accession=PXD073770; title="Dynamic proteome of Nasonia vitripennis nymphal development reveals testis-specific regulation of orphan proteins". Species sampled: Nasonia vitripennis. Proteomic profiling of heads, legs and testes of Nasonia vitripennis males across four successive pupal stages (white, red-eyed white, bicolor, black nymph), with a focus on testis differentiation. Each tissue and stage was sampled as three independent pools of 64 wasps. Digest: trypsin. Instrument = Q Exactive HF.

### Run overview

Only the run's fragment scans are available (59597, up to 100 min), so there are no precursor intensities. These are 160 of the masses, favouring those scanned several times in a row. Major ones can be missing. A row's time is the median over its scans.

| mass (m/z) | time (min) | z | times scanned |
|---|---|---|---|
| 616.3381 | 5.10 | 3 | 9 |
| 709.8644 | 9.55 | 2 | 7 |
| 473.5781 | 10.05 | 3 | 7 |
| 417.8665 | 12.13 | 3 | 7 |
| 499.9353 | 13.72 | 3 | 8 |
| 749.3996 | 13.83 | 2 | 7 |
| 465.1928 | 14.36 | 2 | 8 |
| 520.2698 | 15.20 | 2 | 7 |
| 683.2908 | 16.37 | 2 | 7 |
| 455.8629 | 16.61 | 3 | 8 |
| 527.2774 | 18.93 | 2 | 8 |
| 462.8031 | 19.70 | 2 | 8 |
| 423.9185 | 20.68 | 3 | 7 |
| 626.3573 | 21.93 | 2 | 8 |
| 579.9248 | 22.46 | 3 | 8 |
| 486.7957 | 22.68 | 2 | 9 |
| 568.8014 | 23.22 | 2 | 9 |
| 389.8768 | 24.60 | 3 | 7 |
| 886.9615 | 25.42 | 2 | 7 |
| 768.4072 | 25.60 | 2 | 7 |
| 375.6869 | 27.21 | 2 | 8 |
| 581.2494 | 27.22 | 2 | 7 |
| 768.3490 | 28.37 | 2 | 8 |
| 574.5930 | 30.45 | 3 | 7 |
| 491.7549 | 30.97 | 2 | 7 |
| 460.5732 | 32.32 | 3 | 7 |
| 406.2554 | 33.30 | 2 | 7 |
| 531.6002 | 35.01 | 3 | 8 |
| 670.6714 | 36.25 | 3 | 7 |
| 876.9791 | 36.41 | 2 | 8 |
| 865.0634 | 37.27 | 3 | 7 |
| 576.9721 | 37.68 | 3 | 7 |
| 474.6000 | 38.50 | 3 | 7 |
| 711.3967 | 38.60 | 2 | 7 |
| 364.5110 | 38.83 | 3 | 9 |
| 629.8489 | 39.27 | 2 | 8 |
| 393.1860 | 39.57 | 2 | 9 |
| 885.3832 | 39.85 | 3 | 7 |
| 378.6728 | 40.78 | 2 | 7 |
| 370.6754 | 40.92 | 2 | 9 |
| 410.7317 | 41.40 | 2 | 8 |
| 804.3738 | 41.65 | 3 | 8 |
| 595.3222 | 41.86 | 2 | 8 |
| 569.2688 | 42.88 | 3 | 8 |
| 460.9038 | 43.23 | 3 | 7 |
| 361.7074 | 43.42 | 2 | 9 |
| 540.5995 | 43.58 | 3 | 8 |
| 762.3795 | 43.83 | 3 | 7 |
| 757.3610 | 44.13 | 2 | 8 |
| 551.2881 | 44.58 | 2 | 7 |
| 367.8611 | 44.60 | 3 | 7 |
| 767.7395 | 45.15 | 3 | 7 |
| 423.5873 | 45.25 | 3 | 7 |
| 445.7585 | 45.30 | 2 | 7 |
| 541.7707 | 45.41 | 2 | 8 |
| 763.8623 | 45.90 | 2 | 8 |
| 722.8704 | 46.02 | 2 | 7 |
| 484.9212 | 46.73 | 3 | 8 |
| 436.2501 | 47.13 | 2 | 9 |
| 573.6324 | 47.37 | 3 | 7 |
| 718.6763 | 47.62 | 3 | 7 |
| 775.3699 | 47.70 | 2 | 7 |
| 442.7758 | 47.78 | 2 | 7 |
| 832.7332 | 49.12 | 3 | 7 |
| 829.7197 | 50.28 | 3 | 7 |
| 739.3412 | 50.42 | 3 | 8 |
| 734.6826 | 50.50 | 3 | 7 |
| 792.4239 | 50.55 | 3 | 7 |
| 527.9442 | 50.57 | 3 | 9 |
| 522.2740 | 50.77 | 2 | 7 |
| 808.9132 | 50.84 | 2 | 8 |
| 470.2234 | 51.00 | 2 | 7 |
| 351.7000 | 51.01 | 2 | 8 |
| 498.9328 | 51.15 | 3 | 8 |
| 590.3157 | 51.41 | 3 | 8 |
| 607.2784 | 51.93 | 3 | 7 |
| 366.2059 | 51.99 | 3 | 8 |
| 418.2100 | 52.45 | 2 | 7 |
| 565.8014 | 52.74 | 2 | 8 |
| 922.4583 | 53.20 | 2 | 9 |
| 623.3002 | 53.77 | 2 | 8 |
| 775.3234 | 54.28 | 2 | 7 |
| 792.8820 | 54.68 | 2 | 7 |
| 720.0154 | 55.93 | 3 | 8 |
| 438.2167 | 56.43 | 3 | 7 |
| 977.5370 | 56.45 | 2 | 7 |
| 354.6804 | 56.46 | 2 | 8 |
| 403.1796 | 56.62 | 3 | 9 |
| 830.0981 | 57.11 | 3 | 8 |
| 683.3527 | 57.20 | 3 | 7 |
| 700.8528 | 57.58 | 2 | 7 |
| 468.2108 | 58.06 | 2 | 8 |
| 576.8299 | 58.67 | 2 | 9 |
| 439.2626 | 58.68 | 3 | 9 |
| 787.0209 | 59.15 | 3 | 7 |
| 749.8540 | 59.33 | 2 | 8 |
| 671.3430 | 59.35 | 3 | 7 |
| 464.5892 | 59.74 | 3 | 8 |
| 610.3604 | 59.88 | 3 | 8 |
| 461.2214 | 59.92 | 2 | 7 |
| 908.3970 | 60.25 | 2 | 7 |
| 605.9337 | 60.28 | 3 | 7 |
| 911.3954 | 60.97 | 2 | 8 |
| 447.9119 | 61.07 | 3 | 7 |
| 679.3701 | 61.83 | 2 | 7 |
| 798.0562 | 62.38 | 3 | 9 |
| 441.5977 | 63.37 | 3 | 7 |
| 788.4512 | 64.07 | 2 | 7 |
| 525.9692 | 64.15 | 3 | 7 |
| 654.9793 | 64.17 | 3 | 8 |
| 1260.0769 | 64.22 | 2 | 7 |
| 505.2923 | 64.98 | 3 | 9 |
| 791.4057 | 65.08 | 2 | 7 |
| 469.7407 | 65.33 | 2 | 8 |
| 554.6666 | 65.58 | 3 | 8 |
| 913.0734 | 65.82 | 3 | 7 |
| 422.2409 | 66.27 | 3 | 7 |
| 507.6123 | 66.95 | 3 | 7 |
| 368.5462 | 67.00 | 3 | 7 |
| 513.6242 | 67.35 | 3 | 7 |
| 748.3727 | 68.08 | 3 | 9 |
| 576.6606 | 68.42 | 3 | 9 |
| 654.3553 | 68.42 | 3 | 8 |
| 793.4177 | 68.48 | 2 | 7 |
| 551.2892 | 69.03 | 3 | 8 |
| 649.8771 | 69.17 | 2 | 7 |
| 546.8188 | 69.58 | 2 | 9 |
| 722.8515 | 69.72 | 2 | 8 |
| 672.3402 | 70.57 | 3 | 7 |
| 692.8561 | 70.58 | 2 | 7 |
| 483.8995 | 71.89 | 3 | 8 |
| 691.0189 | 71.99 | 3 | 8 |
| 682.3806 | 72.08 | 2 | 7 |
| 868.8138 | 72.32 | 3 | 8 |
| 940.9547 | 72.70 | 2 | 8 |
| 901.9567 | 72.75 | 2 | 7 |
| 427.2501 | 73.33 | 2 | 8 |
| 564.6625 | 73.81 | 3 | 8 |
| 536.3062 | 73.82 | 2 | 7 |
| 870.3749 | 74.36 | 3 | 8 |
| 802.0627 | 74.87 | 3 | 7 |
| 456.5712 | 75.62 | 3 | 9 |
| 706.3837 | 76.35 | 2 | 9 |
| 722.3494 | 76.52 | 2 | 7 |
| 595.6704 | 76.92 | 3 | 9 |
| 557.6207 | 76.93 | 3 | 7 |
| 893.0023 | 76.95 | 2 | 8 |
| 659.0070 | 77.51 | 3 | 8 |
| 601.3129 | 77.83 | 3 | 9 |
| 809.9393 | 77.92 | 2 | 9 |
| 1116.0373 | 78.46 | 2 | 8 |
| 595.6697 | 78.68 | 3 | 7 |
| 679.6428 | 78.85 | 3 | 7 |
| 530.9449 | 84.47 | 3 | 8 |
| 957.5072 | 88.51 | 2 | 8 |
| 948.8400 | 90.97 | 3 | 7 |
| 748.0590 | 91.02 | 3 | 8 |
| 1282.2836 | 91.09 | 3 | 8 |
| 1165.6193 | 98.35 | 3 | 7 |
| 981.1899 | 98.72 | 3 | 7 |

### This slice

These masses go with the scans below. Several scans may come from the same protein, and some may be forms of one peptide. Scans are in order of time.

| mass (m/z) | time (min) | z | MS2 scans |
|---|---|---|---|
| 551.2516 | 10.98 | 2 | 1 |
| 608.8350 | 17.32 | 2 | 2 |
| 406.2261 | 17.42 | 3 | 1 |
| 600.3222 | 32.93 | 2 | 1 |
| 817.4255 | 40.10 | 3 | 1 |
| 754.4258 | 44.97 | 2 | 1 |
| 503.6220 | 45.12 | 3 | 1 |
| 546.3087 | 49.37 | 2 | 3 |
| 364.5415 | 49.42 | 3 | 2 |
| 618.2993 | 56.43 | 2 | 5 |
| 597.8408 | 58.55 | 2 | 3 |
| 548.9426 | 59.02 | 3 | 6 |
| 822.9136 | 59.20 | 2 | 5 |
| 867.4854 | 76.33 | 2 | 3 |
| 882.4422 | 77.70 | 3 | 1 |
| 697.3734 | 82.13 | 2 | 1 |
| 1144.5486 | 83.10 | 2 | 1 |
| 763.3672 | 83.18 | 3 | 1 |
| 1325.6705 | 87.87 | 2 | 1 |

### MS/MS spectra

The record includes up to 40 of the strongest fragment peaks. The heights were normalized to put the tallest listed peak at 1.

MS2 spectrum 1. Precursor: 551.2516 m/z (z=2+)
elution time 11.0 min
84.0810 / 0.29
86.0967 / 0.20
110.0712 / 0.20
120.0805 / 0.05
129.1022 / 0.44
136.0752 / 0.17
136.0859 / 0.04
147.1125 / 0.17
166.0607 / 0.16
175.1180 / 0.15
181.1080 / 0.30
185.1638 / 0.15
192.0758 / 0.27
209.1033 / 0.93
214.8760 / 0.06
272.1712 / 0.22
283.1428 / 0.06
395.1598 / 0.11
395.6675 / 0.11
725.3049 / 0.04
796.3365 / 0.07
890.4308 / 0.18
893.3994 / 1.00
Interpretation: AHPAEEYER, 99%
From: Pseudouridylate synthase RPUSD2 (A0A7M7T641)
Ion assignments:
84.0810 / 0.29 [?]
86.0967 / 0.20 [?]
110.0712 / 0.20 [immonium H]
120.0805 / 0.05 [?]
129.1022 / 0.44 [?]
136.0752 / 0.17 [immonium Y]
136.0859 / 0.04 [?]
147.1125 / 0.17 [?]
166.0607 / 0.16 [?]
175.1180 / 0.15 [y1]
181.1080 / 0.30 [a2]
185.1638 / 0.15 [?]
192.0758 / 0.27 [?]
209.1033 / 0.93 [b2]
214.8760 / 0.06 [?]
272.1712 / 0.22 [?]
283.1428 / 0.06 [?]
395.1598 / 0.11 [?]
395.6675 / 0.11 [?]
725.3049 / 0.04 [y5]
796.3365 / 0.07 [y6]
890.4308 / 0.18 [?]
893.3994 / 1.00 [y7]

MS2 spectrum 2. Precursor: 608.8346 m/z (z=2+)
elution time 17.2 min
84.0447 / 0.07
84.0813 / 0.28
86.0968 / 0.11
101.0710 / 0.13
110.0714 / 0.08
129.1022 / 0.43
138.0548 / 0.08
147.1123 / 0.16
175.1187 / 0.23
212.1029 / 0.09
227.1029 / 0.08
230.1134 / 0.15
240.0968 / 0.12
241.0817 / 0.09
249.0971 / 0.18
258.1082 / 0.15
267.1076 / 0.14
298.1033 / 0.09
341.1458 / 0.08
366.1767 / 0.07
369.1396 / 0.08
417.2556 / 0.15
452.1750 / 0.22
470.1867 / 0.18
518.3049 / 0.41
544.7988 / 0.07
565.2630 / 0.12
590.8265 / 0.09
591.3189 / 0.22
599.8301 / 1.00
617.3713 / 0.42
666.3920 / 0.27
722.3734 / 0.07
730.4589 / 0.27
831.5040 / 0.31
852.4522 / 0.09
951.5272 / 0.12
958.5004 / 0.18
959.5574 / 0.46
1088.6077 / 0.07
Interpretation: QEGATLVTGGKR, 99%
From: Aldehyde dehydrogenase domain-containing protein (A0A7M7QWC3)
Ion assignments:
84.0447 / 0.07 [immonium E-H2O]
84.0813 / 0.28 [immonium K-NH3]
86.0968 / 0.11 [immonium L/I]
101.0710 / 0.13 [a1]
110.0714 / 0.08 [?]
129.1022 / 0.43 [?]
138.0548 / 0.08 [?]
147.1123 / 0.16 [?]
175.1187 / 0.23 [y1]
212.1029 / 0.09 [?]
227.1029 / 0.08 [?]
230.1134 / 0.15 [a2]
240.0968 / 0.12 [b2-H2O]
241.0817 / 0.09 [b2-NH3]
249.0971 / 0.18 [?]
258.1082 / 0.15 [b2]
267.1076 / 0.14 [?]
298.1033 / 0.09 [b3-NH3]
341.1458 / 0.08 [?]
366.1767 / 0.07 [?]
369.1396 / 0.08 [b4-NH3]
417.2556 / 0.15 [y4]
452.1750 / 0.22 [?]
470.1867 / 0.18 [b5-NH3]
518.3049 / 0.41 [y5]
544.7988 / 0.07 [y11++]
565.2630 / 0.12 [?]
590.8265 / 0.09 [?]
591.3189 / 0.22 [?]
599.8301 / 1.00 [parent-H2O++]
617.3713 / 0.42 [y6]
666.3920 / 0.27 [?]
722.3734 / 0.07 [?]
730.4589 / 0.27 [y7]
831.5040 / 0.31 [y8]
852.4522 / 0.09 [?]
951.5272 / 0.12 [?]
958.5004 / 0.18 [?]
959.5574 / 0.46 [y10]
1088.6077 / 0.07 [y11]

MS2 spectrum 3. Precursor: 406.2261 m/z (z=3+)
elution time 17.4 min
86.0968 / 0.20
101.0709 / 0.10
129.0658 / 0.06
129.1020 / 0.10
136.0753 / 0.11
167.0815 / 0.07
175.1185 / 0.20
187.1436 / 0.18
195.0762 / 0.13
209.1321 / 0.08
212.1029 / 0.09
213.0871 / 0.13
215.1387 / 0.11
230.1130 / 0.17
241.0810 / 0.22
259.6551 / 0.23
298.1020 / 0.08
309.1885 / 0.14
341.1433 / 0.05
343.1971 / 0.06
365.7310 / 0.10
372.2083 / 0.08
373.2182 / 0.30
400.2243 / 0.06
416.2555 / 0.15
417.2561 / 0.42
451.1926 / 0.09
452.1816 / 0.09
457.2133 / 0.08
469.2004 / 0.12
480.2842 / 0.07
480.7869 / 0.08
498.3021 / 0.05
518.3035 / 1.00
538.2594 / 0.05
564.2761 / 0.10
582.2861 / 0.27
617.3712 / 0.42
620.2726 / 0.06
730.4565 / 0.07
Same neutral mass as scan 2, in a different charge state and at about the same time. Recurring here: that scan's y1, y4, y5, y6 and y7.
Interpretation: QEGATLVTGGKR, 99%
From: Aldehyde dehydrogenase domain-containing protein (A0A7M7QWC3)
Ion assignments:
86.0968 / 0.20 [immonium L/I]
101.0709 / 0.10 [a1]
129.0658 / 0.06 [internal GA]
129.1020 / 0.10 [?]
136.0753 / 0.11 [?]
167.0815 / 0.07 [?]
175.1185 / 0.20 [y1]
187.1436 / 0.18 [internal TL-CO]
195.0762 / 0.13 [?]
209.1321 / 0.08 [y4++]
212.1029 / 0.09 [?]
213.0871 / 0.13 [?]
215.1387 / 0.11 [internal TL]
230.1130 / 0.17 [a2]
241.0810 / 0.22 [b2-NH3]
259.6551 / 0.23 [y5++]
298.1020 / 0.08 [b3-NH3]
309.1885 / 0.14 [y6++]
341.1433 / 0.05 [?]
343.1971 / 0.06 [internal GATL]
365.7310 / 0.10 [y7++]
372.2083 / 0.08 [?]
373.2182 / 0.30 [?]
400.2243 / 0.06 [parent-H2O+++]
416.2555 / 0.15 [y8++]
417.2561 / 0.42 [y4]
451.1926 / 0.09 [?]
452.1816 / 0.09 [?]
457.2133 / 0.08 [?]
469.2004 / 0.12 [b5-H2O]
480.2842 / 0.07 [y10++]
480.7869 / 0.08 [y10++ 13C]
498.3021 / 0.05 [?]
518.3035 / 1.00 [y5]
538.2594 / 0.05 [?]
564.2761 / 0.10 [?]
582.2861 / 0.27 [b6-H2O]
617.3712 / 0.42 [y6]
620.2726 / 0.06 [?]
730.4565 / 0.07 [y7]

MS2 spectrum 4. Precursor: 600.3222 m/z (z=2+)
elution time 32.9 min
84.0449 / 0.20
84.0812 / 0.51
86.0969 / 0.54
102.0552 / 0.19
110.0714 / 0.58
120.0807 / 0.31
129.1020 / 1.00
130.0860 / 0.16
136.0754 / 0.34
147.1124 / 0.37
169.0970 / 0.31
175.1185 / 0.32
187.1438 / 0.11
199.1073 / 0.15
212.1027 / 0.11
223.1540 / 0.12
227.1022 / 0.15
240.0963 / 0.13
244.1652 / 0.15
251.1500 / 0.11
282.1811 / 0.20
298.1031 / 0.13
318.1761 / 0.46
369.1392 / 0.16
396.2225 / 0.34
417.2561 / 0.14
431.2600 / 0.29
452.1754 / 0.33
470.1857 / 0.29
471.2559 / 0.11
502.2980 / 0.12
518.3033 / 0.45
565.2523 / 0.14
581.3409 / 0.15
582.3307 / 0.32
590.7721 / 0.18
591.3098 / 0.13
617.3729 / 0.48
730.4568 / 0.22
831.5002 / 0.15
Relative to scan 2, this peptide measures about 17.02 Da lighter. Recurring here: that scan's y1, y4, y5, y6, y7 and y8.
Interpretation: (pyro)-QEGATLVTGGKR, 99%
From: Aldehyde dehydrogenase domain-containing protein (A0A7M7QWC3)
Ion assignments:
84.0449 / 0.20 [a1]
84.0812 / 0.51 [immonium K-NH3]
86.0969 / 0.54 [immonium L/I]
102.0552 / 0.19 [immonium E]
110.0714 / 0.58 [?]
120.0807 / 0.31 [?]
129.1020 / 1.00 [?]
130.0860 / 0.16 [?]
136.0754 / 0.34 [?]
147.1124 / 0.37 [?]
169.0970 / 0.31 [?]
175.1185 / 0.32 [y1]
187.1438 / 0.11 [?]
199.1073 / 0.15 [?]
212.1027 / 0.11 [?]
223.1540 / 0.12 [?]
227.1022 / 0.15 [?]
240.0963 / 0.13 [?]
244.1652 / 0.15 [?]
251.1500 / 0.11 [?]
282.1811 / 0.20 [?]
298.1031 / 0.13 [b3]
318.1761 / 0.46 [?]
369.1392 / 0.16 [b4]
396.2225 / 0.34 [?]
417.2561 / 0.14 [y4]
431.2600 / 0.29 [?]
452.1754 / 0.33 [b5-H2O]
470.1857 / 0.29 [b5]
471.2559 / 0.11 [?]
502.2980 / 0.12 [?]
518.3033 / 0.45 [y5]
565.2523 / 0.14 [?]
581.3409 / 0.15 [?]
582.3307 / 0.32 [?]
590.7721 / 0.18 [?]
591.3098 / 0.13 [parent-H2O++]
617.3729 / 0.48 [y6]
730.4568 / 0.22 [y7]
831.5002 / 0.15 [y8]

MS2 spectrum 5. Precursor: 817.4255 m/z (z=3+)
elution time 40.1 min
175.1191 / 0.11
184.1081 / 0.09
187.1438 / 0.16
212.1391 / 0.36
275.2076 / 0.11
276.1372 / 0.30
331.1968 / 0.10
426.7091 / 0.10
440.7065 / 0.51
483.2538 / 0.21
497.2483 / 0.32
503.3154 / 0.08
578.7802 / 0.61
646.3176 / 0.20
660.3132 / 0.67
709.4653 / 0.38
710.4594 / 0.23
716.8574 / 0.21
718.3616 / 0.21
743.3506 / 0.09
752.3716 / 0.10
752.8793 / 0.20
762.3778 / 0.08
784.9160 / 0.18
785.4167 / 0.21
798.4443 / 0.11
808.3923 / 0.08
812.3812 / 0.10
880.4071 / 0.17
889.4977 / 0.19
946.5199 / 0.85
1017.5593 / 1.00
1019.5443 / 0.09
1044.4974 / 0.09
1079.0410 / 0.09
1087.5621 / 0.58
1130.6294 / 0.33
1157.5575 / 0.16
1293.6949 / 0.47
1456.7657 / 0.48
Interpretation: no confident match
A peptide near this m/z would explain some peaks: M(ox)KPNQQHIYYIAGASIDEVKK, charge 3, m/z 817.09; its peaks: y2 = 275.21; b2 = 276.14; y4 = 503.32; b6 = 743.35; b7 = 880.41; y8 = 889.50; y9 = 946.52; y10 = 1017.56; y13 = 1456.77

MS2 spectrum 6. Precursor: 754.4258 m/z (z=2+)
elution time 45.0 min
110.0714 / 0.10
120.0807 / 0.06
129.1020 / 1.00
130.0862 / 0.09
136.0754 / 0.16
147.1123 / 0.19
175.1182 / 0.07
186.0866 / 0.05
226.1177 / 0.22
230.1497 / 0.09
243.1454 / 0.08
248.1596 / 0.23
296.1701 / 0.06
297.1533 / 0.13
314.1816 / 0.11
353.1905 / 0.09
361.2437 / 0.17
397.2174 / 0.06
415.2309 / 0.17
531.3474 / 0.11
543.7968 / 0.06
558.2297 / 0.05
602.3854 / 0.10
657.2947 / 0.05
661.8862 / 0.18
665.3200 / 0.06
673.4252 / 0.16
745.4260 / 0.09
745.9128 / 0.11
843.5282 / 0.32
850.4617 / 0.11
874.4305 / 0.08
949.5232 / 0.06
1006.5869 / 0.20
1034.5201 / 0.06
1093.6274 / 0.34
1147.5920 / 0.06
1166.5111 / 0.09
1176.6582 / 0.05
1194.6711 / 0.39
Interpretation: ANKTSYGLAAGIITK, 99%
From: Aldehyde dehydrogenase domain-containing protein (A0A7M7QWC3)
Ion assignments:
110.0714 / 0.10 [?]
120.0807 / 0.06 [?]
129.1020 / 1.00 [y1-H2O]
130.0862 / 0.09 [y1-NH3]
136.0754 / 0.16 [immonium Y]
147.1123 / 0.19 [y1]
175.1182 / 0.07 [?]
186.0866 / 0.05 [b2]
226.1177 / 0.22 [?]
230.1497 / 0.09 [y2-H2O]
243.1454 / 0.08 [internal NK]
248.1596 / 0.23 [y2]
296.1701 / 0.06 [b3-H2O]
297.1533 / 0.13 [b3-NH3]
314.1816 / 0.11 [b3]
353.1905 / 0.09 [?]
361.2437 / 0.17 [y3]
397.2174 / 0.06 [b4-H2O]
415.2309 / 0.17 [b4]
531.3474 / 0.11 [y5]
543.7968 / 0.06 [?]
558.2297 / 0.05 [?]
602.3854 / 0.10 [y6]
657.2947 / 0.05 [?]
661.8862 / 0.18 [y13++]
665.3200 / 0.06 [b6]
673.4252 / 0.16 [y7]
745.4260 / 0.09 [parent-H2O++]
745.9128 / 0.11 [parent-NH3++]
843.5282 / 0.32 [y9]
850.4617 / 0.11 [?]
874.4305 / 0.08 [?]
949.5232 / 0.06 [?]
1006.5869 / 0.20 [y10]
1034.5201 / 0.06 [b11]
1093.6274 / 0.34 [y11]
1147.5920 / 0.06 [?]
1166.5111 / 0.09 [?]
1176.6582 / 0.05 [y12-H2O]
1194.6711 / 0.39 [y12]

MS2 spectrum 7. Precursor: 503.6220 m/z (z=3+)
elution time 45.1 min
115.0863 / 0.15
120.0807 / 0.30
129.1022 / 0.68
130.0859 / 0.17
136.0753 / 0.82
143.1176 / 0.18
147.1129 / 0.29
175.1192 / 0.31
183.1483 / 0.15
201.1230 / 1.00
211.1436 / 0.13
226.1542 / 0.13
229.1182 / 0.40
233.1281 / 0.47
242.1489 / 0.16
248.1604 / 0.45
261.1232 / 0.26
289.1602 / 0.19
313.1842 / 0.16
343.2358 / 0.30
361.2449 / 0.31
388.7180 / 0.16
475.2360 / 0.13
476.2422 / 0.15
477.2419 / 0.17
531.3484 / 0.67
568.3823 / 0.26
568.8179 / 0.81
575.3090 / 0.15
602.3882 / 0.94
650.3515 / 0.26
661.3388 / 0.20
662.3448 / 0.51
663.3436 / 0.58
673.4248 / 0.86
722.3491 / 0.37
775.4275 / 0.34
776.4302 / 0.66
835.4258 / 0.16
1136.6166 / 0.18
Interpretation: ANKTSYGLAAGIITK selected as M+1, 99%
From: Aldehyde dehydrogenase domain-containing protein (A0A7M7QWC3)
Ion assignments:
115.0863 / 0.15 [?]
120.0807 / 0.30 [?]
129.1022 / 0.68 [y1-H2O]
130.0859 / 0.17 [y1-NH3]
136.0753 / 0.82 [immonium Y]
143.1176 / 0.18 [?]
147.1129 / 0.29 [y1]
175.1192 / 0.31 [?]
183.1483 / 0.15 [?]
201.1230 / 1.00 [?]
211.1436 / 0.13 [?]
226.1542 / 0.13 [?]
229.1182 / 0.40 [?]
233.1281 / 0.47 [?]
242.1489 / 0.16 [internal GLA]
248.1604 / 0.45 [y2]
261.1232 / 0.26 [?]
289.1602 / 0.19 [?]
313.1842 / 0.16 [?]
343.2358 / 0.30 [y3-H2O]
361.2449 / 0.31 [y3]
388.7180 / 0.16 [?]
475.2360 / 0.13 [?]
476.2422 / 0.15 [?]
477.2419 / 0.17 [?]
531.3484 / 0.67 [y5]
568.3823 / 0.26 [?]
568.8179 / 0.81 [?]
575.3090 / 0.15 [?]
602.3882 / 0.94 [y6]
650.3515 / 0.26 [?]
661.3388 / 0.20 [?]
662.3448 / 0.51 [?]
663.3436 / 0.58 [?]
673.4248 / 0.86 [y7]
722.3491 / 0.37 [b7]
775.4275 / 0.34 [?]
776.4302 / 0.66 [?]
835.4258 / 0.16 [b8]
1136.6166 / 0.18 [?]

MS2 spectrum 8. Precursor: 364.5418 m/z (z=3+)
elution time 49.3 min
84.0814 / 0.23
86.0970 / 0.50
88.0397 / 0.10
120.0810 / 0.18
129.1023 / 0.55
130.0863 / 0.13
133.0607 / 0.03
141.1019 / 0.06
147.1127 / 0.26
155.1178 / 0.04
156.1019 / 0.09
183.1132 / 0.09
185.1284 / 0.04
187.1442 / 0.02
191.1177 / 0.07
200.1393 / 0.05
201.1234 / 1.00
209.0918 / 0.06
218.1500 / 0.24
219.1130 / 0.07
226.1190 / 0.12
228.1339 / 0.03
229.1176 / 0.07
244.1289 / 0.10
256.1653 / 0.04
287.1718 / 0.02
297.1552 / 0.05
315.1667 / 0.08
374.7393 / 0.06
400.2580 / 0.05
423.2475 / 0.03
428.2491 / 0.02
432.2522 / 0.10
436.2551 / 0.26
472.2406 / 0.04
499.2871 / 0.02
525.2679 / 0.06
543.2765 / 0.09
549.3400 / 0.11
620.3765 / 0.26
Interpretation: DIDKALAFAK, 99%
From: Aldehyde dehydrogenase domain-containing protein (A0A7M7QWC3)
Ion assignments:
84.0814 / 0.23 [immonium K-NH3]
86.0970 / 0.50 [immonium L/I]
88.0397 / 0.10 [a1]
120.0810 / 0.18 [immonium F]
129.1023 / 0.55 [y1-H2O]
130.0863 / 0.13 [y1-NH3]
133.0607 / 0.03 [?]
141.1019 / 0.06 [?]
147.1127 / 0.26 [y1]
155.1178 / 0.04 [?]
156.1019 / 0.09 [?]
183.1132 / 0.09 [y3++]
185.1284 / 0.04 [internal AL]
187.1442 / 0.02 [?]
191.1177 / 0.07 [internal AF-CO]
200.1393 / 0.05 [y2-H2O]
201.1234 / 1.00 [a2]
209.0918 / 0.06 [?]
218.1500 / 0.24 [y2]
219.1130 / 0.07 [internal AF]
226.1190 / 0.12 [?]
228.1339 / 0.03 [?]
229.1176 / 0.07 [b2]
244.1289 / 0.10 [internal DK]
256.1653 / 0.04 [internal ALA]
287.1718 / 0.02 [?]
297.1552 / 0.05 [?]
315.1667 / 0.08 [internal DKA]
374.7393 / 0.06 [y7++]
400.2580 / 0.05 [?]
423.2475 / 0.03 [y8-H2O++]
428.2491 / 0.02 [internal IDKA]
432.2522 / 0.10 [y8++]
436.2551 / 0.26 [y4]
472.2406 / 0.04 [b4]
499.2871 / 0.02 [?]
525.2679 / 0.06 [b5-H2O]
543.2765 / 0.09 [b5]
549.3400 / 0.11 [y5]
620.3765 / 0.26 [y6]

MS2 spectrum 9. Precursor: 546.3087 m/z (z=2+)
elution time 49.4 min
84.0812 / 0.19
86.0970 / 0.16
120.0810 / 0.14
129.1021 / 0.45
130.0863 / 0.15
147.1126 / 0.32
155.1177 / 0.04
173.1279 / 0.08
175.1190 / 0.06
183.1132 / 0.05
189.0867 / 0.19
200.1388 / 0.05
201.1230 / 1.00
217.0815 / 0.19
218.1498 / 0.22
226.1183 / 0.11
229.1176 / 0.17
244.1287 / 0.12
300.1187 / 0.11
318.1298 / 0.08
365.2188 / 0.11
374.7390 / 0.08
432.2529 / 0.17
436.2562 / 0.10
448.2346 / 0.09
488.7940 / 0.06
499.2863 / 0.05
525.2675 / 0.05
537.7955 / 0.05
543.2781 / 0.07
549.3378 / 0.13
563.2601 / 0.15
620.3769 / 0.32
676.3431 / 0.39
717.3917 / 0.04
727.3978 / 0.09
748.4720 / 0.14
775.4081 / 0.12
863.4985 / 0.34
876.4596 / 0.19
Same neutral mass as scan 8, in a different charge state and at about the same time. Recurring here: that scan's b5, y1, y2, y4, y5, y6, y7++ and y8++.
Interpretation: DIDKALAFAK, 99%
From: Aldehyde dehydrogenase domain-containing protein (A0A7M7QWC3)
Ion assignments:
84.0812 / 0.19 [immonium K-NH3]
86.0970 / 0.16 [immonium L/I]
120.0810 / 0.14 [immonium F]
129.1021 / 0.45 [y1-H2O]
130.0863 / 0.15 [y1-NH3]
147.1126 / 0.32 [y1]
155.1177 / 0.04 [?]
173.1279 / 0.08 [?]
175.1190 / 0.06 [?]
183.1132 / 0.05 [?]
189.0867 / 0.19 [?]
200.1388 / 0.05 [y2-H2O]
201.1230 / 1.00 [a2]
217.0815 / 0.19 [?]
218.1498 / 0.22 [y2]
226.1183 / 0.11 [?]
229.1176 / 0.17 [b2]
244.1287 / 0.12 [internal DK]
300.1187 / 0.11 [?]
318.1298 / 0.08 [?]
365.2188 / 0.11 [y3]
374.7390 / 0.08 [y7++]
432.2529 / 0.17 [y8++]
436.2562 / 0.10 [y4]
448.2346 / 0.09 [?]
488.7940 / 0.06 [y9++]
499.2863 / 0.05 [?]
525.2675 / 0.05 [b5-H2O]
537.7955 / 0.05 [parent-NH3++]
543.2781 / 0.07 [b5]
549.3378 / 0.13 [y5]
563.2601 / 0.15 [?]
620.3769 / 0.32 [y6]
676.3431 / 0.39 [?]
717.3917 / 0.04 [?]
727.3978 / 0.09 [b7]
748.4720 / 0.14 [y7]
775.4081 / 0.12 [?]
863.4985 / 0.34 [y8]
876.4596 / 0.19 [?]

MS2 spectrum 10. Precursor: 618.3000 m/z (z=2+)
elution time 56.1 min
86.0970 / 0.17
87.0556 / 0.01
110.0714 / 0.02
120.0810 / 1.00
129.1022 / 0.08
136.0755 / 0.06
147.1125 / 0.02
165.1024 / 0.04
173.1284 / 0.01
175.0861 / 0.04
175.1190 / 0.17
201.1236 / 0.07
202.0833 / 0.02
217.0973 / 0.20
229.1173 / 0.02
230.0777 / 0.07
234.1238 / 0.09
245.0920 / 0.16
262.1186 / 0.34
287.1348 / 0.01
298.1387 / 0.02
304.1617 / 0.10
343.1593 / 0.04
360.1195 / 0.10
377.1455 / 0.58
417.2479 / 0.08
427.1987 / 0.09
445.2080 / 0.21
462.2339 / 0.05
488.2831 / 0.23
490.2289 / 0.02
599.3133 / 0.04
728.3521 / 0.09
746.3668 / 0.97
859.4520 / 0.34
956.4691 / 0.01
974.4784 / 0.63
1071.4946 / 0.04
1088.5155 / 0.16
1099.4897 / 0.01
Interpretation: FNDIEEAIER, 99%
From: Aldehyde dehydrogenase domain-containing protein (A0A7M7QWC3)
Ion assignments:
86.0970 / 0.17 [immonium L/I]
87.0556 / 0.01 [immonium N]
110.0714 / 0.02 [?]
120.0810 / 1.00 [immonium F]
129.1022 / 0.08 [?]
136.0755 / 0.06 [?]
147.1125 / 0.02 [?]
165.1024 / 0.04 [?]
173.1284 / 0.01 [?]
175.0861 / 0.04 [?]
175.1190 / 0.17 [y1]
201.1236 / 0.07 [internal DI-CO]
202.0833 / 0.02 [internal ND-CO]
217.0973 / 0.20 [?]
229.1173 / 0.02 [internal DI]
230.0777 / 0.07 [internal ND]
234.1238 / 0.09 [a2]
245.0920 / 0.16 [b2-NH3]
262.1186 / 0.34 [b2]
287.1348 / 0.01 [y2-NH3]
298.1387 / 0.02 [?]
304.1617 / 0.10 [y2]
343.1593 / 0.04 [internal NDI]
360.1195 / 0.10 [b3-NH3]
377.1455 / 0.58 [b3]
417.2479 / 0.08 [y3]
427.1987 / 0.09 [?]
445.2080 / 0.21 [?]
462.2339 / 0.05 [a4]
488.2831 / 0.23 [y4]
490.2289 / 0.02 [b4]
599.3133 / 0.04 [y5-H2O]
728.3521 / 0.09 [y6-H2O]
746.3668 / 0.97 [y6]
859.4520 / 0.34 [y7]
956.4691 / 0.01 [y8-H2O]
974.4784 / 0.63 [y8]
1071.4946 / 0.04 [y9-NH3]
1088.5155 / 0.16 [y9]
1099.4897 / 0.01 [?]

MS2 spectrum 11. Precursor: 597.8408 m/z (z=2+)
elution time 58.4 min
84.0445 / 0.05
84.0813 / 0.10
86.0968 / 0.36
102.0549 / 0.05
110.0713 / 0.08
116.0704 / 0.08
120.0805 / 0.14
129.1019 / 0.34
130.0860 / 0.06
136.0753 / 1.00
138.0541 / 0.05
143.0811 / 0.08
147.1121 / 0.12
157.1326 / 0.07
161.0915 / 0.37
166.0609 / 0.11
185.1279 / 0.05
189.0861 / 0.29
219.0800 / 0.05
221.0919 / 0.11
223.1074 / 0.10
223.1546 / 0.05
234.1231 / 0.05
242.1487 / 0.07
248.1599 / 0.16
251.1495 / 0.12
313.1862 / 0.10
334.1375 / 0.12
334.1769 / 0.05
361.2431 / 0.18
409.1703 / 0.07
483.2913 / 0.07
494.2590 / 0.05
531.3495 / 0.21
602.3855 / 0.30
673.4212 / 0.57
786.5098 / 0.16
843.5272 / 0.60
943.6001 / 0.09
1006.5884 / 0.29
Against scan 6, this peptide measures about 313.17 Da lighter. Recurring here: that scan's y1, y2, y3, y5, y6, y7, y9 and y10.
Interpretation: TSYGLAAGIITK, 99%
From: Aldehyde dehydrogenase domain-containing protein (A0A7M7QWC3)
Ion assignments:
84.0445 / 0.05 [?]
84.0813 / 0.10 [immonium K-NH3]
86.0968 / 0.36 [immonium L/I]
102.0549 / 0.05 [?]
110.0713 / 0.08 [?]
116.0704 / 0.08 [?]
120.0805 / 0.14 [?]
129.1019 / 0.34 [y1-H2O]
130.0860 / 0.06 [y1-NH3]
136.0753 / 1.00 [immonium Y]
138.0541 / 0.05 [?]
143.0811 / 0.08 [internal AA]
147.1121 / 0.12 [y1]
157.1326 / 0.07 [internal LA-CO]
161.0915 / 0.37 [a2]
166.0609 / 0.11 [?]
185.1279 / 0.05 [internal LA]
189.0861 / 0.29 [b2]
219.0800 / 0.05 [?]
221.0919 / 0.11 [internal YG]
223.1074 / 0.10 [?]
223.1546 / 0.05 [?]
234.1231 / 0.05 [?]
242.1487 / 0.07 [internal GLA]
248.1599 / 0.16 [y2]
251.1495 / 0.12 [?]
313.1862 / 0.10 [internal GLAA]
334.1375 / 0.12 [b3-H2O]
334.1769 / 0.05 [internal YGL]
361.2431 / 0.18 [y3]
409.1703 / 0.07 [b4]
483.2913 / 0.07 [?]
494.2590 / 0.05 [?]
531.3495 / 0.21 [y5]
602.3855 / 0.30 [y6]
673.4212 / 0.57 [y7]
786.5098 / 0.16 [y8]
843.5272 / 0.60 [y9]
943.6001 / 0.09 [?]
1006.5884 / 0.29 [y10]

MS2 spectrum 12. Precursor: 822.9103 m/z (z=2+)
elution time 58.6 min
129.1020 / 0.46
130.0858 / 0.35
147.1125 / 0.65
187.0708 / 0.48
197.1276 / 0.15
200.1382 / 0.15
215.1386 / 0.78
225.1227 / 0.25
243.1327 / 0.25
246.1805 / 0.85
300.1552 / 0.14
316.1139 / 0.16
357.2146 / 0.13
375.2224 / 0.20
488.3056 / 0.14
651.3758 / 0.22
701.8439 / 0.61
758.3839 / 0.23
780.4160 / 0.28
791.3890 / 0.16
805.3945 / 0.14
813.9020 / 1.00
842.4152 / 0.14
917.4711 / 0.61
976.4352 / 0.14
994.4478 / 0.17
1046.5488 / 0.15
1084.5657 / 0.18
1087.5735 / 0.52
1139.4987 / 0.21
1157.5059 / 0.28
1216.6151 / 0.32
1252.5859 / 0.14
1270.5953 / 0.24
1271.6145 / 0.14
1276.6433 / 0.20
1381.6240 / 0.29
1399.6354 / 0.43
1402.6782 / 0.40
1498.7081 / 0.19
Interpretation: ELGEEGLHEYLEVK, 99%
From: Aldehyde dehydrogenase domain-containing protein (A0A7M7QWC3)
Ion assignments:
129.1020 / 0.46 [y1-H2O]
130.0858 / 0.35 [y1-NH3]
147.1125 / 0.65 [y1]
187.0708 / 0.48 [internal GE]
197.1276 / 0.15 [?]
200.1382 / 0.15 [?]
215.1386 / 0.78 [a2]
225.1227 / 0.25 [b2-H2O]
243.1327 / 0.25 [b2]
246.1805 / 0.85 [y2]
300.1552 / 0.14 [b3]
316.1139 / 0.16 [internal GEE]
357.2146 / 0.13 [y3-H2O]
375.2224 / 0.20 [y3]
488.3056 / 0.14 [y4]
651.3758 / 0.22 [y5]
701.8439 / 0.61 [y12++]
758.3839 / 0.23 [y13++]
780.4160 / 0.28 [y6]
791.3890 / 0.16 [?]
805.3945 / 0.14 [?]
813.9020 / 1.00 [parent-H2O++]
842.4152 / 0.14 [?]
917.4711 / 0.61 [y7]
976.4352 / 0.14 [b9-H2O]
994.4478 / 0.17 [b9]
1046.5488 / 0.15 [?]
1084.5657 / 0.18 [?]
1087.5735 / 0.52 [y9]
1139.4987 / 0.21 [b10-H2O]
1157.5059 / 0.28 [b10]
1216.6151 / 0.32 [y10]
1252.5859 / 0.14 [b11-H2O]
1270.5953 / 0.24 [b11]
1271.6145 / 0.14 [?]
1276.6433 / 0.20 [?]
1381.6240 / 0.29 [b12-H2O]
1399.6354 / 0.43 [b12]
1402.6782 / 0.40 [y12]
1498.7081 / 0.19 [b13]

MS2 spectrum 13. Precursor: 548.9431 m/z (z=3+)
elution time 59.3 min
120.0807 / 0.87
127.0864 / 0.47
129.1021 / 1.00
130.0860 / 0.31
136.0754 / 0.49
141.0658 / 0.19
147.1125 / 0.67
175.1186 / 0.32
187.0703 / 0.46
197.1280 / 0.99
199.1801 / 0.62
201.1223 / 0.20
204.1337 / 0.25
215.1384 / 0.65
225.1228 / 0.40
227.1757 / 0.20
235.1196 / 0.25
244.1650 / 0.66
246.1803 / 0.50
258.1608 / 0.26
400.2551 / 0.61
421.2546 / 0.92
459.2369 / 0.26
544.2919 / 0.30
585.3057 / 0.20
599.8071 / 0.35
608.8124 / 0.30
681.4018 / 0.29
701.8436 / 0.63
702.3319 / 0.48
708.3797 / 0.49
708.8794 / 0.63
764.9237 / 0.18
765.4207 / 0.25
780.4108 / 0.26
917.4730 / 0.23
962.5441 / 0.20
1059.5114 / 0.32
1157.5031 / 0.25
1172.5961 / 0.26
Same neutral mass as scan 12, in a different charge state. The peaks in common include that scan's b10, y1, y2, y6, y7 and y12++.
Interpretation: ELGEEGLHEYLEVK, 99%
From: Aldehyde dehydrogenase domain-containing protein (A0A7M7QWC3)
Ion assignments:
120.0807 / 0.87 [?]
127.0864 / 0.47 [?]
129.1021 / 1.00 [y1-H2O]
130.0860 / 0.31 [y1-NH3]
136.0754 / 0.49 [immonium Y]
141.0658 / 0.19 [?]
147.1125 / 0.67 [y1]
175.1186 / 0.32 [?]
187.0703 / 0.46 [?]
197.1280 / 0.99 [?]
199.1801 / 0.62 [?]
201.1223 / 0.20 [?]
204.1337 / 0.25 [?]
215.1384 / 0.65 [a2]
225.1228 / 0.40 [b2-H2O]
227.1757 / 0.20 [?]
235.1196 / 0.25 [?]
244.1650 / 0.66 [?]
246.1803 / 0.50 [y2]
258.1608 / 0.26 [?]
400.2551 / 0.61 [?]
421.2546 / 0.92 [?]
459.2369 / 0.26 [y7++]
544.2919 / 0.30 [y9++]
585.3057 / 0.20 [?]
599.8071 / 0.35 [y10-H2O++]
608.8124 / 0.30 [y10++]
681.4018 / 0.29 [?]
701.8436 / 0.63 [y12++]
702.3319 / 0.48 [?]
708.3797 / 0.49 [?]
708.8794 / 0.63 [?]
764.9237 / 0.18 [?]
765.4207 / 0.25 [?]
780.4108 / 0.26 [y6]
917.4730 / 0.23 [y7]
962.5441 / 0.20 [?]
1059.5114 / 0.32 [?]
1157.5031 / 0.25 [b10]
1172.5961 / 0.26 [?]

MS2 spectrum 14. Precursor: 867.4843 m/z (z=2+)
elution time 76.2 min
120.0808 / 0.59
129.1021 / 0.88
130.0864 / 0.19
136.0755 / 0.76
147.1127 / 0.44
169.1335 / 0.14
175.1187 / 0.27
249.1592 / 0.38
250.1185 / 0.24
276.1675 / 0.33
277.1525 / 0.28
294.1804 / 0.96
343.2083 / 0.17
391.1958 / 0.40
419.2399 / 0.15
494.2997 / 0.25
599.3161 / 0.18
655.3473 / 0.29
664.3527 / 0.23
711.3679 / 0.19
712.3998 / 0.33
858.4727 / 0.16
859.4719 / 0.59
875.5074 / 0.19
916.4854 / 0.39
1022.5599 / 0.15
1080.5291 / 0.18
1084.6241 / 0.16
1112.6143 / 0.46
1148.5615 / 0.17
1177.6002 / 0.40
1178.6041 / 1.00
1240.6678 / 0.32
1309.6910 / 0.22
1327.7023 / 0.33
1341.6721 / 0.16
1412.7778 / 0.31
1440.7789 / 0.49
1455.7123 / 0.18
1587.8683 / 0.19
Interpretation: IAREEIFGPVQSIFK, 99%
From: Aldehyde dehydrogenase domain-containing protein (A0A7M7QWC3)
Ion assignments:
120.0808 / 0.59 [immonium F]
129.1021 / 0.88 [y1-H2O]
130.0864 / 0.19 [y1-NH3]
136.0755 / 0.76 [?]
147.1127 / 0.44 [y1]
169.1335 / 0.14 [?]
175.1187 / 0.27 [?]
249.1592 / 0.38 [?]
250.1185 / 0.24 [?]
276.1675 / 0.33 [?]
277.1525 / 0.28 [y2-NH3]
294.1804 / 0.96 [y2]
343.2083 / 0.17 [?]
391.1958 / 0.40 [?]
419.2399 / 0.15 [?]
494.2997 / 0.25 [y4]
599.3161 / 0.18 [b5]
655.3473 / 0.29 [b12-H2O++]
664.3527 / 0.23 [b12++]
711.3679 / 0.19 [?]
712.3998 / 0.33 [b6]
858.4727 / 0.16 [parent-H2O++]
859.4719 / 0.59 [b7]
875.5074 / 0.19 [y8]
916.4854 / 0.39 [b8]
1022.5599 / 0.15 [y9]
1080.5291 / 0.18 [?]
1084.6241 / 0.16 [?]
1112.6143 / 0.46 [b10]
1148.5615 / 0.17 [?]
1177.6002 / 0.40 [?]
1178.6041 / 1.00 [?]
1240.6678 / 0.32 [b11]
1309.6910 / 0.22 [b12-H2O]
1327.7023 / 0.33 [b12]
1341.6721 / 0.16 [?]
1412.7778 / 0.31 [?]
1440.7789 / 0.49 [b13]
1455.7123 / 0.18 [?]
1587.8683 / 0.19 [b14]

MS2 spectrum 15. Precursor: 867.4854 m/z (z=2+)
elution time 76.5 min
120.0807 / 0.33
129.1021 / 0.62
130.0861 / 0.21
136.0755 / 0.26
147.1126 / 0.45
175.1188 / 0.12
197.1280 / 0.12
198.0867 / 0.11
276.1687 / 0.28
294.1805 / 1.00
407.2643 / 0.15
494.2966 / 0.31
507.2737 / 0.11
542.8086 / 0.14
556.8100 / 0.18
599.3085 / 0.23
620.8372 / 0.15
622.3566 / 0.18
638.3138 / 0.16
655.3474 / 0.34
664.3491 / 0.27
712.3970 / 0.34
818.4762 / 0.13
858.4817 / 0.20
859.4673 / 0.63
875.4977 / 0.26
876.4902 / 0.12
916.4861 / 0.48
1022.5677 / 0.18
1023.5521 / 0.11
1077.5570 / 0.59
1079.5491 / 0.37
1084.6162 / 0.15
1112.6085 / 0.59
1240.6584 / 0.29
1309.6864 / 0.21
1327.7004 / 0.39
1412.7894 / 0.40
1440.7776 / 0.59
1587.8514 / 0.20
Same precursor as scan 14 and at about the same time. Recurring here: that scan's b12++, b13, b14, y1, y2, y4, y8 and y9.
Interpretation: IAREEIFGPVQSIFK, 99%
From: Aldehyde dehydrogenase domain-containing protein (A0A7M7QWC3)
Ion assignments:
120.0807 / 0.33 [immonium F]
129.1021 / 0.62 [y1-H2O]
130.0861 / 0.21 [y1-NH3]
136.0755 / 0.26 [?]
147.1126 / 0.45 [y1]
175.1188 / 0.12 [?]
197.1280 / 0.12 [internal PV]
198.0867 / 0.11 [?]
276.1687 / 0.28 [y2-H2O]
294.1805 / 1.00 [y2]
407.2643 / 0.15 [y3]
494.2966 / 0.31 [y4]
507.2737 / 0.11 [b9++]
542.8086 / 0.14 [?]
556.8100 / 0.18 [b10++]
599.3085 / 0.23 [b5]
620.8372 / 0.15 [b11++]
622.3566 / 0.18 [y5]
638.3138 / 0.16 [?]
655.3474 / 0.34 [b12-H2O++]
664.3491 / 0.27 [b12++]
712.3970 / 0.34 [b6]
818.4762 / 0.13 [y7]
858.4817 / 0.20 [parent-H2O++]
859.4673 / 0.63 [b7]
875.4977 / 0.26 [y8]
876.4902 / 0.12 [?]
916.4861 / 0.48 [b8]
1022.5677 / 0.18 [y9]
1023.5521 / 0.11 [?]
1077.5570 / 0.59 [?]
1079.5491 / 0.37 [?]
1084.6162 / 0.15 [a10]
1112.6085 / 0.59 [b10]
1240.6584 / 0.29 [b11]
1309.6864 / 0.21 [b12-H2O]
1327.7004 / 0.39 [b12]
1412.7894 / 0.40 [a13]
1440.7776 / 0.59 [b13]
1587.8514 / 0.20 [b14]

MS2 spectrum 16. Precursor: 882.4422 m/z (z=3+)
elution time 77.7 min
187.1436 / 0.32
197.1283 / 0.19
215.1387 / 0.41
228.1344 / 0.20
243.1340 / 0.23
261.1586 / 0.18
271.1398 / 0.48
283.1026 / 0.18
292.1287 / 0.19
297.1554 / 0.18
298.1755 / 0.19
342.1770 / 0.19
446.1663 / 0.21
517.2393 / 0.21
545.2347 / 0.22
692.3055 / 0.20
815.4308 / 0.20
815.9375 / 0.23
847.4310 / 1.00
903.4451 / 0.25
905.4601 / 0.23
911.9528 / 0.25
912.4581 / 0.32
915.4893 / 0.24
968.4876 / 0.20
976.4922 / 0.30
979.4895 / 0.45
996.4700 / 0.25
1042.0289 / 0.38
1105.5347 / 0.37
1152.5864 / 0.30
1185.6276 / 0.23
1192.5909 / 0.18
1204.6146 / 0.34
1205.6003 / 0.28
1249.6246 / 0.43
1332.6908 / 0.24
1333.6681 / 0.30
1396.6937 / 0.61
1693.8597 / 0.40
Interpretation: VGNAGYFIEPTVFGNVTDEM(ox)KIAR selected as M+1, 90%
From: Aldehyde dehydrogenase domain-containing protein (A0A7M7QWC3)
Ion assignments:
187.1436 / 0.32 [?]
197.1283 / 0.19 [?]
215.1387 / 0.41 [internal IE-CO]
228.1344 / 0.20 [?]
243.1340 / 0.23 [internal IE]
261.1586 / 0.18 [internal FI]
271.1398 / 0.48 [b3]
283.1026 / 0.18 [?]
292.1287 / 0.19 [internal AGY]
297.1554 / 0.18 [?]
298.1755 / 0.19 [internal PTV]
342.1770 / 0.19 [b4]
446.1663 / 0.21 [?]
517.2393 / 0.21 [?]
545.2347 / 0.22 [b6-NH3]
692.3055 / 0.20 [b7-NH3]
815.4308 / 0.20 [y15-CH4SO++]
815.9375 / 0.23 [y15-CH4SO++ 13C]
847.4310 / 1.00 [y15++]
903.4451 / 0.25 [y16-NH3++]
905.4601 / 0.23 [?]
911.9528 / 0.25 [y16++]
912.4581 / 0.32 [y16++ 13C]
915.4893 / 0.24 [y8-CH4SO]
968.4876 / 0.20 [y17++]
976.4922 / 0.30 [?]
979.4895 / 0.45 [y8]
996.4700 / 0.25 [?]
1042.0289 / 0.38 [y18++]
1105.5347 / 0.37 [?]
1152.5864 / 0.30 [?]
1185.6276 / 0.23 [y11-CH4SO]
1192.5909 / 0.18 [y10]
1204.6146 / 0.34 [?]
1205.6003 / 0.28 [?]
1249.6246 / 0.43 [y11]
1332.6908 / 0.24 [y12-CH4SO]
1333.6681 / 0.30 [?]
1396.6937 / 0.61 [y12]
1693.8597 / 0.40 [y15]

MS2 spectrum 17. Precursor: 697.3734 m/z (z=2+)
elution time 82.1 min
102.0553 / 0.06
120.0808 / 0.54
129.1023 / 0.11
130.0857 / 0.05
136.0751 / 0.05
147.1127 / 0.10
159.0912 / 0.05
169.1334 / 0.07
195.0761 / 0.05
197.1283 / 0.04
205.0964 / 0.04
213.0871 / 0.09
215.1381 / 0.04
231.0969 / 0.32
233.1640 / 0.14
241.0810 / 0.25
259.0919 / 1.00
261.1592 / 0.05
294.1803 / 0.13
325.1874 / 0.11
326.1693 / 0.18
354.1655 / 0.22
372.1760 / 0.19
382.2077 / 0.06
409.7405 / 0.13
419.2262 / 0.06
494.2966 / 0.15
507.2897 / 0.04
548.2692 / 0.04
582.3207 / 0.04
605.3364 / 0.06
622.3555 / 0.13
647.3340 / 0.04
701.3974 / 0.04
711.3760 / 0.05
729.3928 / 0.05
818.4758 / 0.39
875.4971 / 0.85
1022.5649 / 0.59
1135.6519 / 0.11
Against scan 14, this peptide measures about 340.22 Da lighter. Recurring here: scan 14's y1, y2, y4, y8 and y9. Moved by the same mass: that scan's b5 to 259.09 (b2 here), b6 to 372.18 (b3 here).
Interpretation: EEIFGPVQSIFK, 99%
From: Aldehyde dehydrogenase domain-containing protein (A0A7M7QWC3)
Ion assignments:
102.0553 / 0.06 [a1]
120.0808 / 0.54 [immonium F]
129.1023 / 0.11 [y1-H2O]
130.0857 / 0.05 [y1-NH3]
136.0751 / 0.05 [?]
147.1127 / 0.10 [y1]
159.0912 / 0.05 [?]
169.1334 / 0.07 [internal PV-CO]
195.0761 / 0.05 [?]
197.1283 / 0.04 [internal PV]
205.0964 / 0.04 [internal FG]
213.0871 / 0.09 [?]
215.1381 / 0.04 [?]
231.0969 / 0.32 [a2]
233.1640 / 0.14 [internal IF-CO]
241.0810 / 0.25 [b2-H2O]
259.0919 / 1.00 [b2]
261.1592 / 0.05 [internal IF]
294.1803 / 0.13 [y2]
325.1874 / 0.11 [internal PVQ]
326.1693 / 0.18 [?]
354.1655 / 0.22 [b3-H2O]
372.1760 / 0.19 [b3]
382.2077 / 0.06 [internal GPVQ]
409.7405 / 0.13 [y7++]
419.2262 / 0.06 [?]
494.2966 / 0.15 [y4]
507.2897 / 0.04 [?]
548.2692 / 0.04 [?]
582.3207 / 0.04 [?]
605.3364 / 0.06 [?]
622.3555 / 0.13 [y5]
647.3340 / 0.04 [?]
701.3974 / 0.04 [?]
711.3760 / 0.05 [?]
729.3928 / 0.05 [?]
818.4758 / 0.39 [y7]
875.4971 / 0.85 [y8]
1022.5649 / 0.59 [y9]
1135.6519 / 0.11 [y10]

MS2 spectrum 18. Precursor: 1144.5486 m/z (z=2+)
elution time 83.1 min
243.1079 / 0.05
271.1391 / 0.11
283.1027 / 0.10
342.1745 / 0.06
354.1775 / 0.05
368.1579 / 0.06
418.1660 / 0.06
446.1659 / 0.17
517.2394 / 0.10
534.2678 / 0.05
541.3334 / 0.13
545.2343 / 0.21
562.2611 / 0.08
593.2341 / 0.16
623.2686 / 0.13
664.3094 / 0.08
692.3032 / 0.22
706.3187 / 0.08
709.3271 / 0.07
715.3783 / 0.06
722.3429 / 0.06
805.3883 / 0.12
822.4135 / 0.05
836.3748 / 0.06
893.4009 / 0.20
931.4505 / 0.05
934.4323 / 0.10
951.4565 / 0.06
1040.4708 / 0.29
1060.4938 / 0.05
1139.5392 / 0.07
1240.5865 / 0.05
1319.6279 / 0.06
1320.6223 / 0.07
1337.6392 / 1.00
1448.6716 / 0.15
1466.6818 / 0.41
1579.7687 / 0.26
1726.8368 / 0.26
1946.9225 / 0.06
Interpretation: VGNAGYFIEPTVFGNVTDEMK, 99%
From: Aldehyde dehydrogenase domain-containing protein (A0A7M7QWC3)
Ion assignments:
243.1079 / 0.05 [internal GNA]
271.1391 / 0.11 [b3]
283.1027 / 0.10 [?]
342.1745 / 0.06 [b4]
354.1775 / 0.05 [?]
368.1579 / 0.06 [internal GYF]
418.1660 / 0.06 [?]
446.1659 / 0.17 [?]
517.2394 / 0.10 [?]
534.2678 / 0.05 [a6]
541.3334 / 0.13 [?]
545.2343 / 0.21 [b6-NH3]
562.2611 / 0.08 [b6]
593.2341 / 0.16 [?]
623.2686 / 0.13 [y5]
664.3094 / 0.08 [?]
692.3032 / 0.22 [b7-NH3]
706.3187 / 0.08 [?]
709.3271 / 0.07 [b7]
715.3783 / 0.06 [?]
722.3429 / 0.06 [y6]
805.3883 / 0.12 [b8-NH3]
822.4135 / 0.05 [b8]
836.3748 / 0.06 [y7]
893.4009 / 0.20 [y8]
931.4505 / 0.05 [?]
934.4323 / 0.10 [b9-NH3]
951.4565 / 0.06 [b9]
1040.4708 / 0.29 [y9]
1060.4938 / 0.05 [?]
1139.5392 / 0.07 [y10]
1240.5865 / 0.05 [y11]
1319.6279 / 0.06 [y12-H2O]
1320.6223 / 0.07 [y12-NH3]
1337.6392 / 1.00 [y12]
1448.6716 / 0.15 [y13-H2O]
1466.6818 / 0.41 [y13]
1579.7687 / 0.26 [y14]
1726.8368 / 0.26 [y15]
1946.9225 / 0.06 [y17]

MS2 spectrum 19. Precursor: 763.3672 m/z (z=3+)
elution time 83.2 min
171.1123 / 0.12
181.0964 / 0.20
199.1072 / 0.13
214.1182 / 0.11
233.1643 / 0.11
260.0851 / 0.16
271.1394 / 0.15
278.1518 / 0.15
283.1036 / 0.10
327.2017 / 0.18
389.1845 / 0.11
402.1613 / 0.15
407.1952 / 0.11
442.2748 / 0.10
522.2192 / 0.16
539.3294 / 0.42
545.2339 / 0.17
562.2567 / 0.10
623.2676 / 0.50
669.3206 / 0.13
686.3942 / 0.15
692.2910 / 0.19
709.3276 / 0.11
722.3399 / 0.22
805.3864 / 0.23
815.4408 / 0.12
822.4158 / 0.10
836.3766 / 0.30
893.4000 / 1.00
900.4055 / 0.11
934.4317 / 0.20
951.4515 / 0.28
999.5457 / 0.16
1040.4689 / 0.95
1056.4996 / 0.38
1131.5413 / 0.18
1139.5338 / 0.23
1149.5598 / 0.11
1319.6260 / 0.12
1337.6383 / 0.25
Same neutral mass as scan 18, at another charge and at about the same time. The peaks in common include scan 18's b9, y5, y6, y7, y8, y9, y10 and y12.
Interpretation: VGNAGYFIEPTVFGNVTDEMK, 99%
From: Aldehyde dehydrogenase domain-containing protein (A0A7M7QWC3)
Ion assignments:
171.1123 / 0.12 [internal PT-CO]
181.0964 / 0.20 [internal PT-H2O]
199.1072 / 0.13 [internal PT]
214.1182 / 0.11 [internal NV]
233.1643 / 0.11 [?]
260.0851 / 0.16 [?]
271.1394 / 0.15 [b3]
278.1518 / 0.15 [y2]
283.1036 / 0.10 [?]
327.2017 / 0.18 [?]
389.1845 / 0.11 [y3-H2O]
402.1613 / 0.15 [?]
407.1952 / 0.11 [y3]
442.2748 / 0.10 [?]
522.2192 / 0.16 [y4]
539.3294 / 0.42 [?]
545.2339 / 0.17 [b6-NH3]
562.2567 / 0.10 [b6]
623.2676 / 0.50 [y5]
669.3206 / 0.13 [y12++]
686.3942 / 0.15 [?]
692.2910 / 0.19 [?]
709.3276 / 0.11 [b7]
722.3399 / 0.22 [y6]
805.3864 / 0.23 [b8-NH3]
815.4408 / 0.12 [?]
822.4158 / 0.10 [b8]
836.3766 / 0.30 [y7]
893.4000 / 1.00 [y8]
900.4055 / 0.11 [?]
934.4317 / 0.20 [b9-NH3]
951.4515 / 0.28 [b9]
999.5457 / 0.16 [?]
1040.4689 / 0.95 [y9]
1056.4996 / 0.38 [?]
1131.5413 / 0.18 [b11-H2O]
1139.5338 / 0.23 [y10]
1149.5598 / 0.11 [b11]
1319.6260 / 0.12 [y12-H2O]
1337.6383 / 0.25 [y12]

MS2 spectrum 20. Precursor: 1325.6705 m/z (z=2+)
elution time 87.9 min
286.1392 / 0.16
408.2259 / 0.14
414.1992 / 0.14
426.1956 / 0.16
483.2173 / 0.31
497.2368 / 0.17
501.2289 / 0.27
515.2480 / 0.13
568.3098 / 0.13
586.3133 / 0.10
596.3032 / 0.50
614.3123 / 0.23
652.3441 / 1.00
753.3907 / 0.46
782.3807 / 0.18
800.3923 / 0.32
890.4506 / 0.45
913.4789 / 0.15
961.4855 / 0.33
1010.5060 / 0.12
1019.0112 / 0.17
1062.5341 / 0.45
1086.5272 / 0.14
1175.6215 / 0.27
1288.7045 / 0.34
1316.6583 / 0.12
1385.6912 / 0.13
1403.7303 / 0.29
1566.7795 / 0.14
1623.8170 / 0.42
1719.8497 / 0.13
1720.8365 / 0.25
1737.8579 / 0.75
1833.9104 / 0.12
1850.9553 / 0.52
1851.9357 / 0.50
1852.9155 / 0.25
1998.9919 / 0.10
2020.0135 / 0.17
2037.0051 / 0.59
Interpretation: AVDAGSIWINGYDLLTAHTPFGGFK, 99%
From: Aldehyde dehydrogenase domain-containing protein (A0A7M7QWC3)
Ion assignments:
286.1392 / 0.16 [b3]
408.2259 / 0.14 [y4]
414.1992 / 0.14 [b5]
426.1956 / 0.16 [?]
483.2173 / 0.31 [b6-H2O]
497.2368 / 0.17 [?]
501.2289 / 0.27 [b6]
515.2480 / 0.13 [?]
568.3098 / 0.13 [?]
586.3133 / 0.10 [?]
596.3032 / 0.50 [b7-H2O]
614.3123 / 0.23 [b7]
652.3441 / 1.00 [y6]
753.3907 / 0.46 [y7]
782.3807 / 0.18 [b8-H2O]
800.3923 / 0.32 [b8]
890.4506 / 0.45 [y8]
913.4789 / 0.15 [b9]
961.4855 / 0.33 [y9]
1010.5060 / 0.12 [?]
1019.0112 / 0.17 [y18++]
1062.5341 / 0.45 [y10]
1086.5272 / 0.14 [?]
1175.6215 / 0.27 [y11]
1288.7045 / 0.34 [y12]
1316.6583 / 0.12 [parent-H2O++]
1385.6912 / 0.13 [?]
1403.7303 / 0.29 [y13]
1566.7795 / 0.14 [y14]
1623.8170 / 0.42 [y15]
1719.8497 / 0.13 [y16-H2O]
1720.8365 / 0.25 [y16-NH3]
1737.8579 / 0.75 [y16]
1833.9104 / 0.12 [y17-NH3]
1850.9553 / 0.52 [y17]
1851.9357 / 0.50 [?]
1852.9155 / 0.25 [?]
1998.9919 / 0.10 [b19]
2020.0135 / 0.17 [y18-NH3]
2037.0051 / 0.59 [y18]

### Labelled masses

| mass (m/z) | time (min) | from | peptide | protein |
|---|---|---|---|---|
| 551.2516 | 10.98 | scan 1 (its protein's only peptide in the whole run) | AHPAEEYER | Pseudouridylate synthase RPUSD2 (A0A7M7T641) (rests on one peptide) |
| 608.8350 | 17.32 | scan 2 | QEGATLVTGGKR | Aldehyde dehydrogenase domain-containing protein (A0A7M7QWC3) |
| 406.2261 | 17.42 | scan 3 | QEGATLVTGGKR | Aldehyde dehydrogenase domain-containing protein (A0A7M7QWC3) |
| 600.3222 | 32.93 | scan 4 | (pyro)-QEGATLVTGGKR | Aldehyde dehydrogenase domain-containing protein (A0A7M7QWC3) |
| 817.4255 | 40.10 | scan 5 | no label | - |
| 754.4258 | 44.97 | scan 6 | ANKTSYGLAAGIITK | Aldehyde dehydrogenase domain-containing protein (A0A7M7QWC3) |
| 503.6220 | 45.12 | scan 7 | ANKTSYGLAAGIITK selected as M+1 | Aldehyde dehydrogenase domain-containing protein (A0A7M7QWC3) |
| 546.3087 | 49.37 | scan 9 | DIDKALAFAK | Aldehyde dehydrogenase domain-containing protein (A0A7M7QWC3) |
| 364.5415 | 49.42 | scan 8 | DIDKALAFAK | Aldehyde dehydrogenase domain-containing protein (A0A7M7QWC3) |
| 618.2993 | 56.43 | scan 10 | FNDIEEAIER | Aldehyde dehydrogenase domain-containing protein (A0A7M7QWC3) |
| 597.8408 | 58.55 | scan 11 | TSYGLAAGIITK | Aldehyde dehydrogenase domain-containing protein (A0A7M7QWC3) |
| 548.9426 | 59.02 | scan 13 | ELGEEGLHEYLEVK | Aldehyde dehydrogenase domain-containing protein (A0A7M7QWC3) |
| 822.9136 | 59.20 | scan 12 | ELGEEGLHEYLEVK | Aldehyde dehydrogenase domain-containing protein (A0A7M7QWC3) |
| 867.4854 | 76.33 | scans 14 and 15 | IAREEIFGPVQSIFK | Aldehyde dehydrogenase domain-containing protein (A0A7M7QWC3) |
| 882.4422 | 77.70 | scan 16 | VGNAGYFIEPTVFGNVTDEM(ox)KIAR selected as M+1 | Aldehyde dehydrogenase domain-containing protein (A0A7M7QWC3) |
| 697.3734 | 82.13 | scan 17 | EEIFGPVQSIFK | Aldehyde dehydrogenase domain-containing protein (A0A7M7QWC3) |
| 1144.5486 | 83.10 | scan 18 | VGNAGYFIEPTVFGNVTDEMK | Aldehyde dehydrogenase domain-containing protein (A0A7M7QWC3) |
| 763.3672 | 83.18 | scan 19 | VGNAGYFIEPTVFGNVTDEMK | Aldehyde dehydrogenase domain-containing protein (A0A7M7QWC3) |
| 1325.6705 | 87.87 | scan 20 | AVDAGSIWINGYDLLTAHTPFGGFK | Aldehyde dehydrogenase domain-containing protein (A0A7M7QWC3) |

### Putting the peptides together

- Scans 2, 3, 4, 6, 7, 8, 9, 10, 11, 12, 13, 14, 15, 16, 17, 18, 19 and 20: 11 peptides of Aldehyde dehydrogenase domain-containing protein (A0A7M7QWC3). These scans cover residues 352-459 and 466-479 of its 487 residues.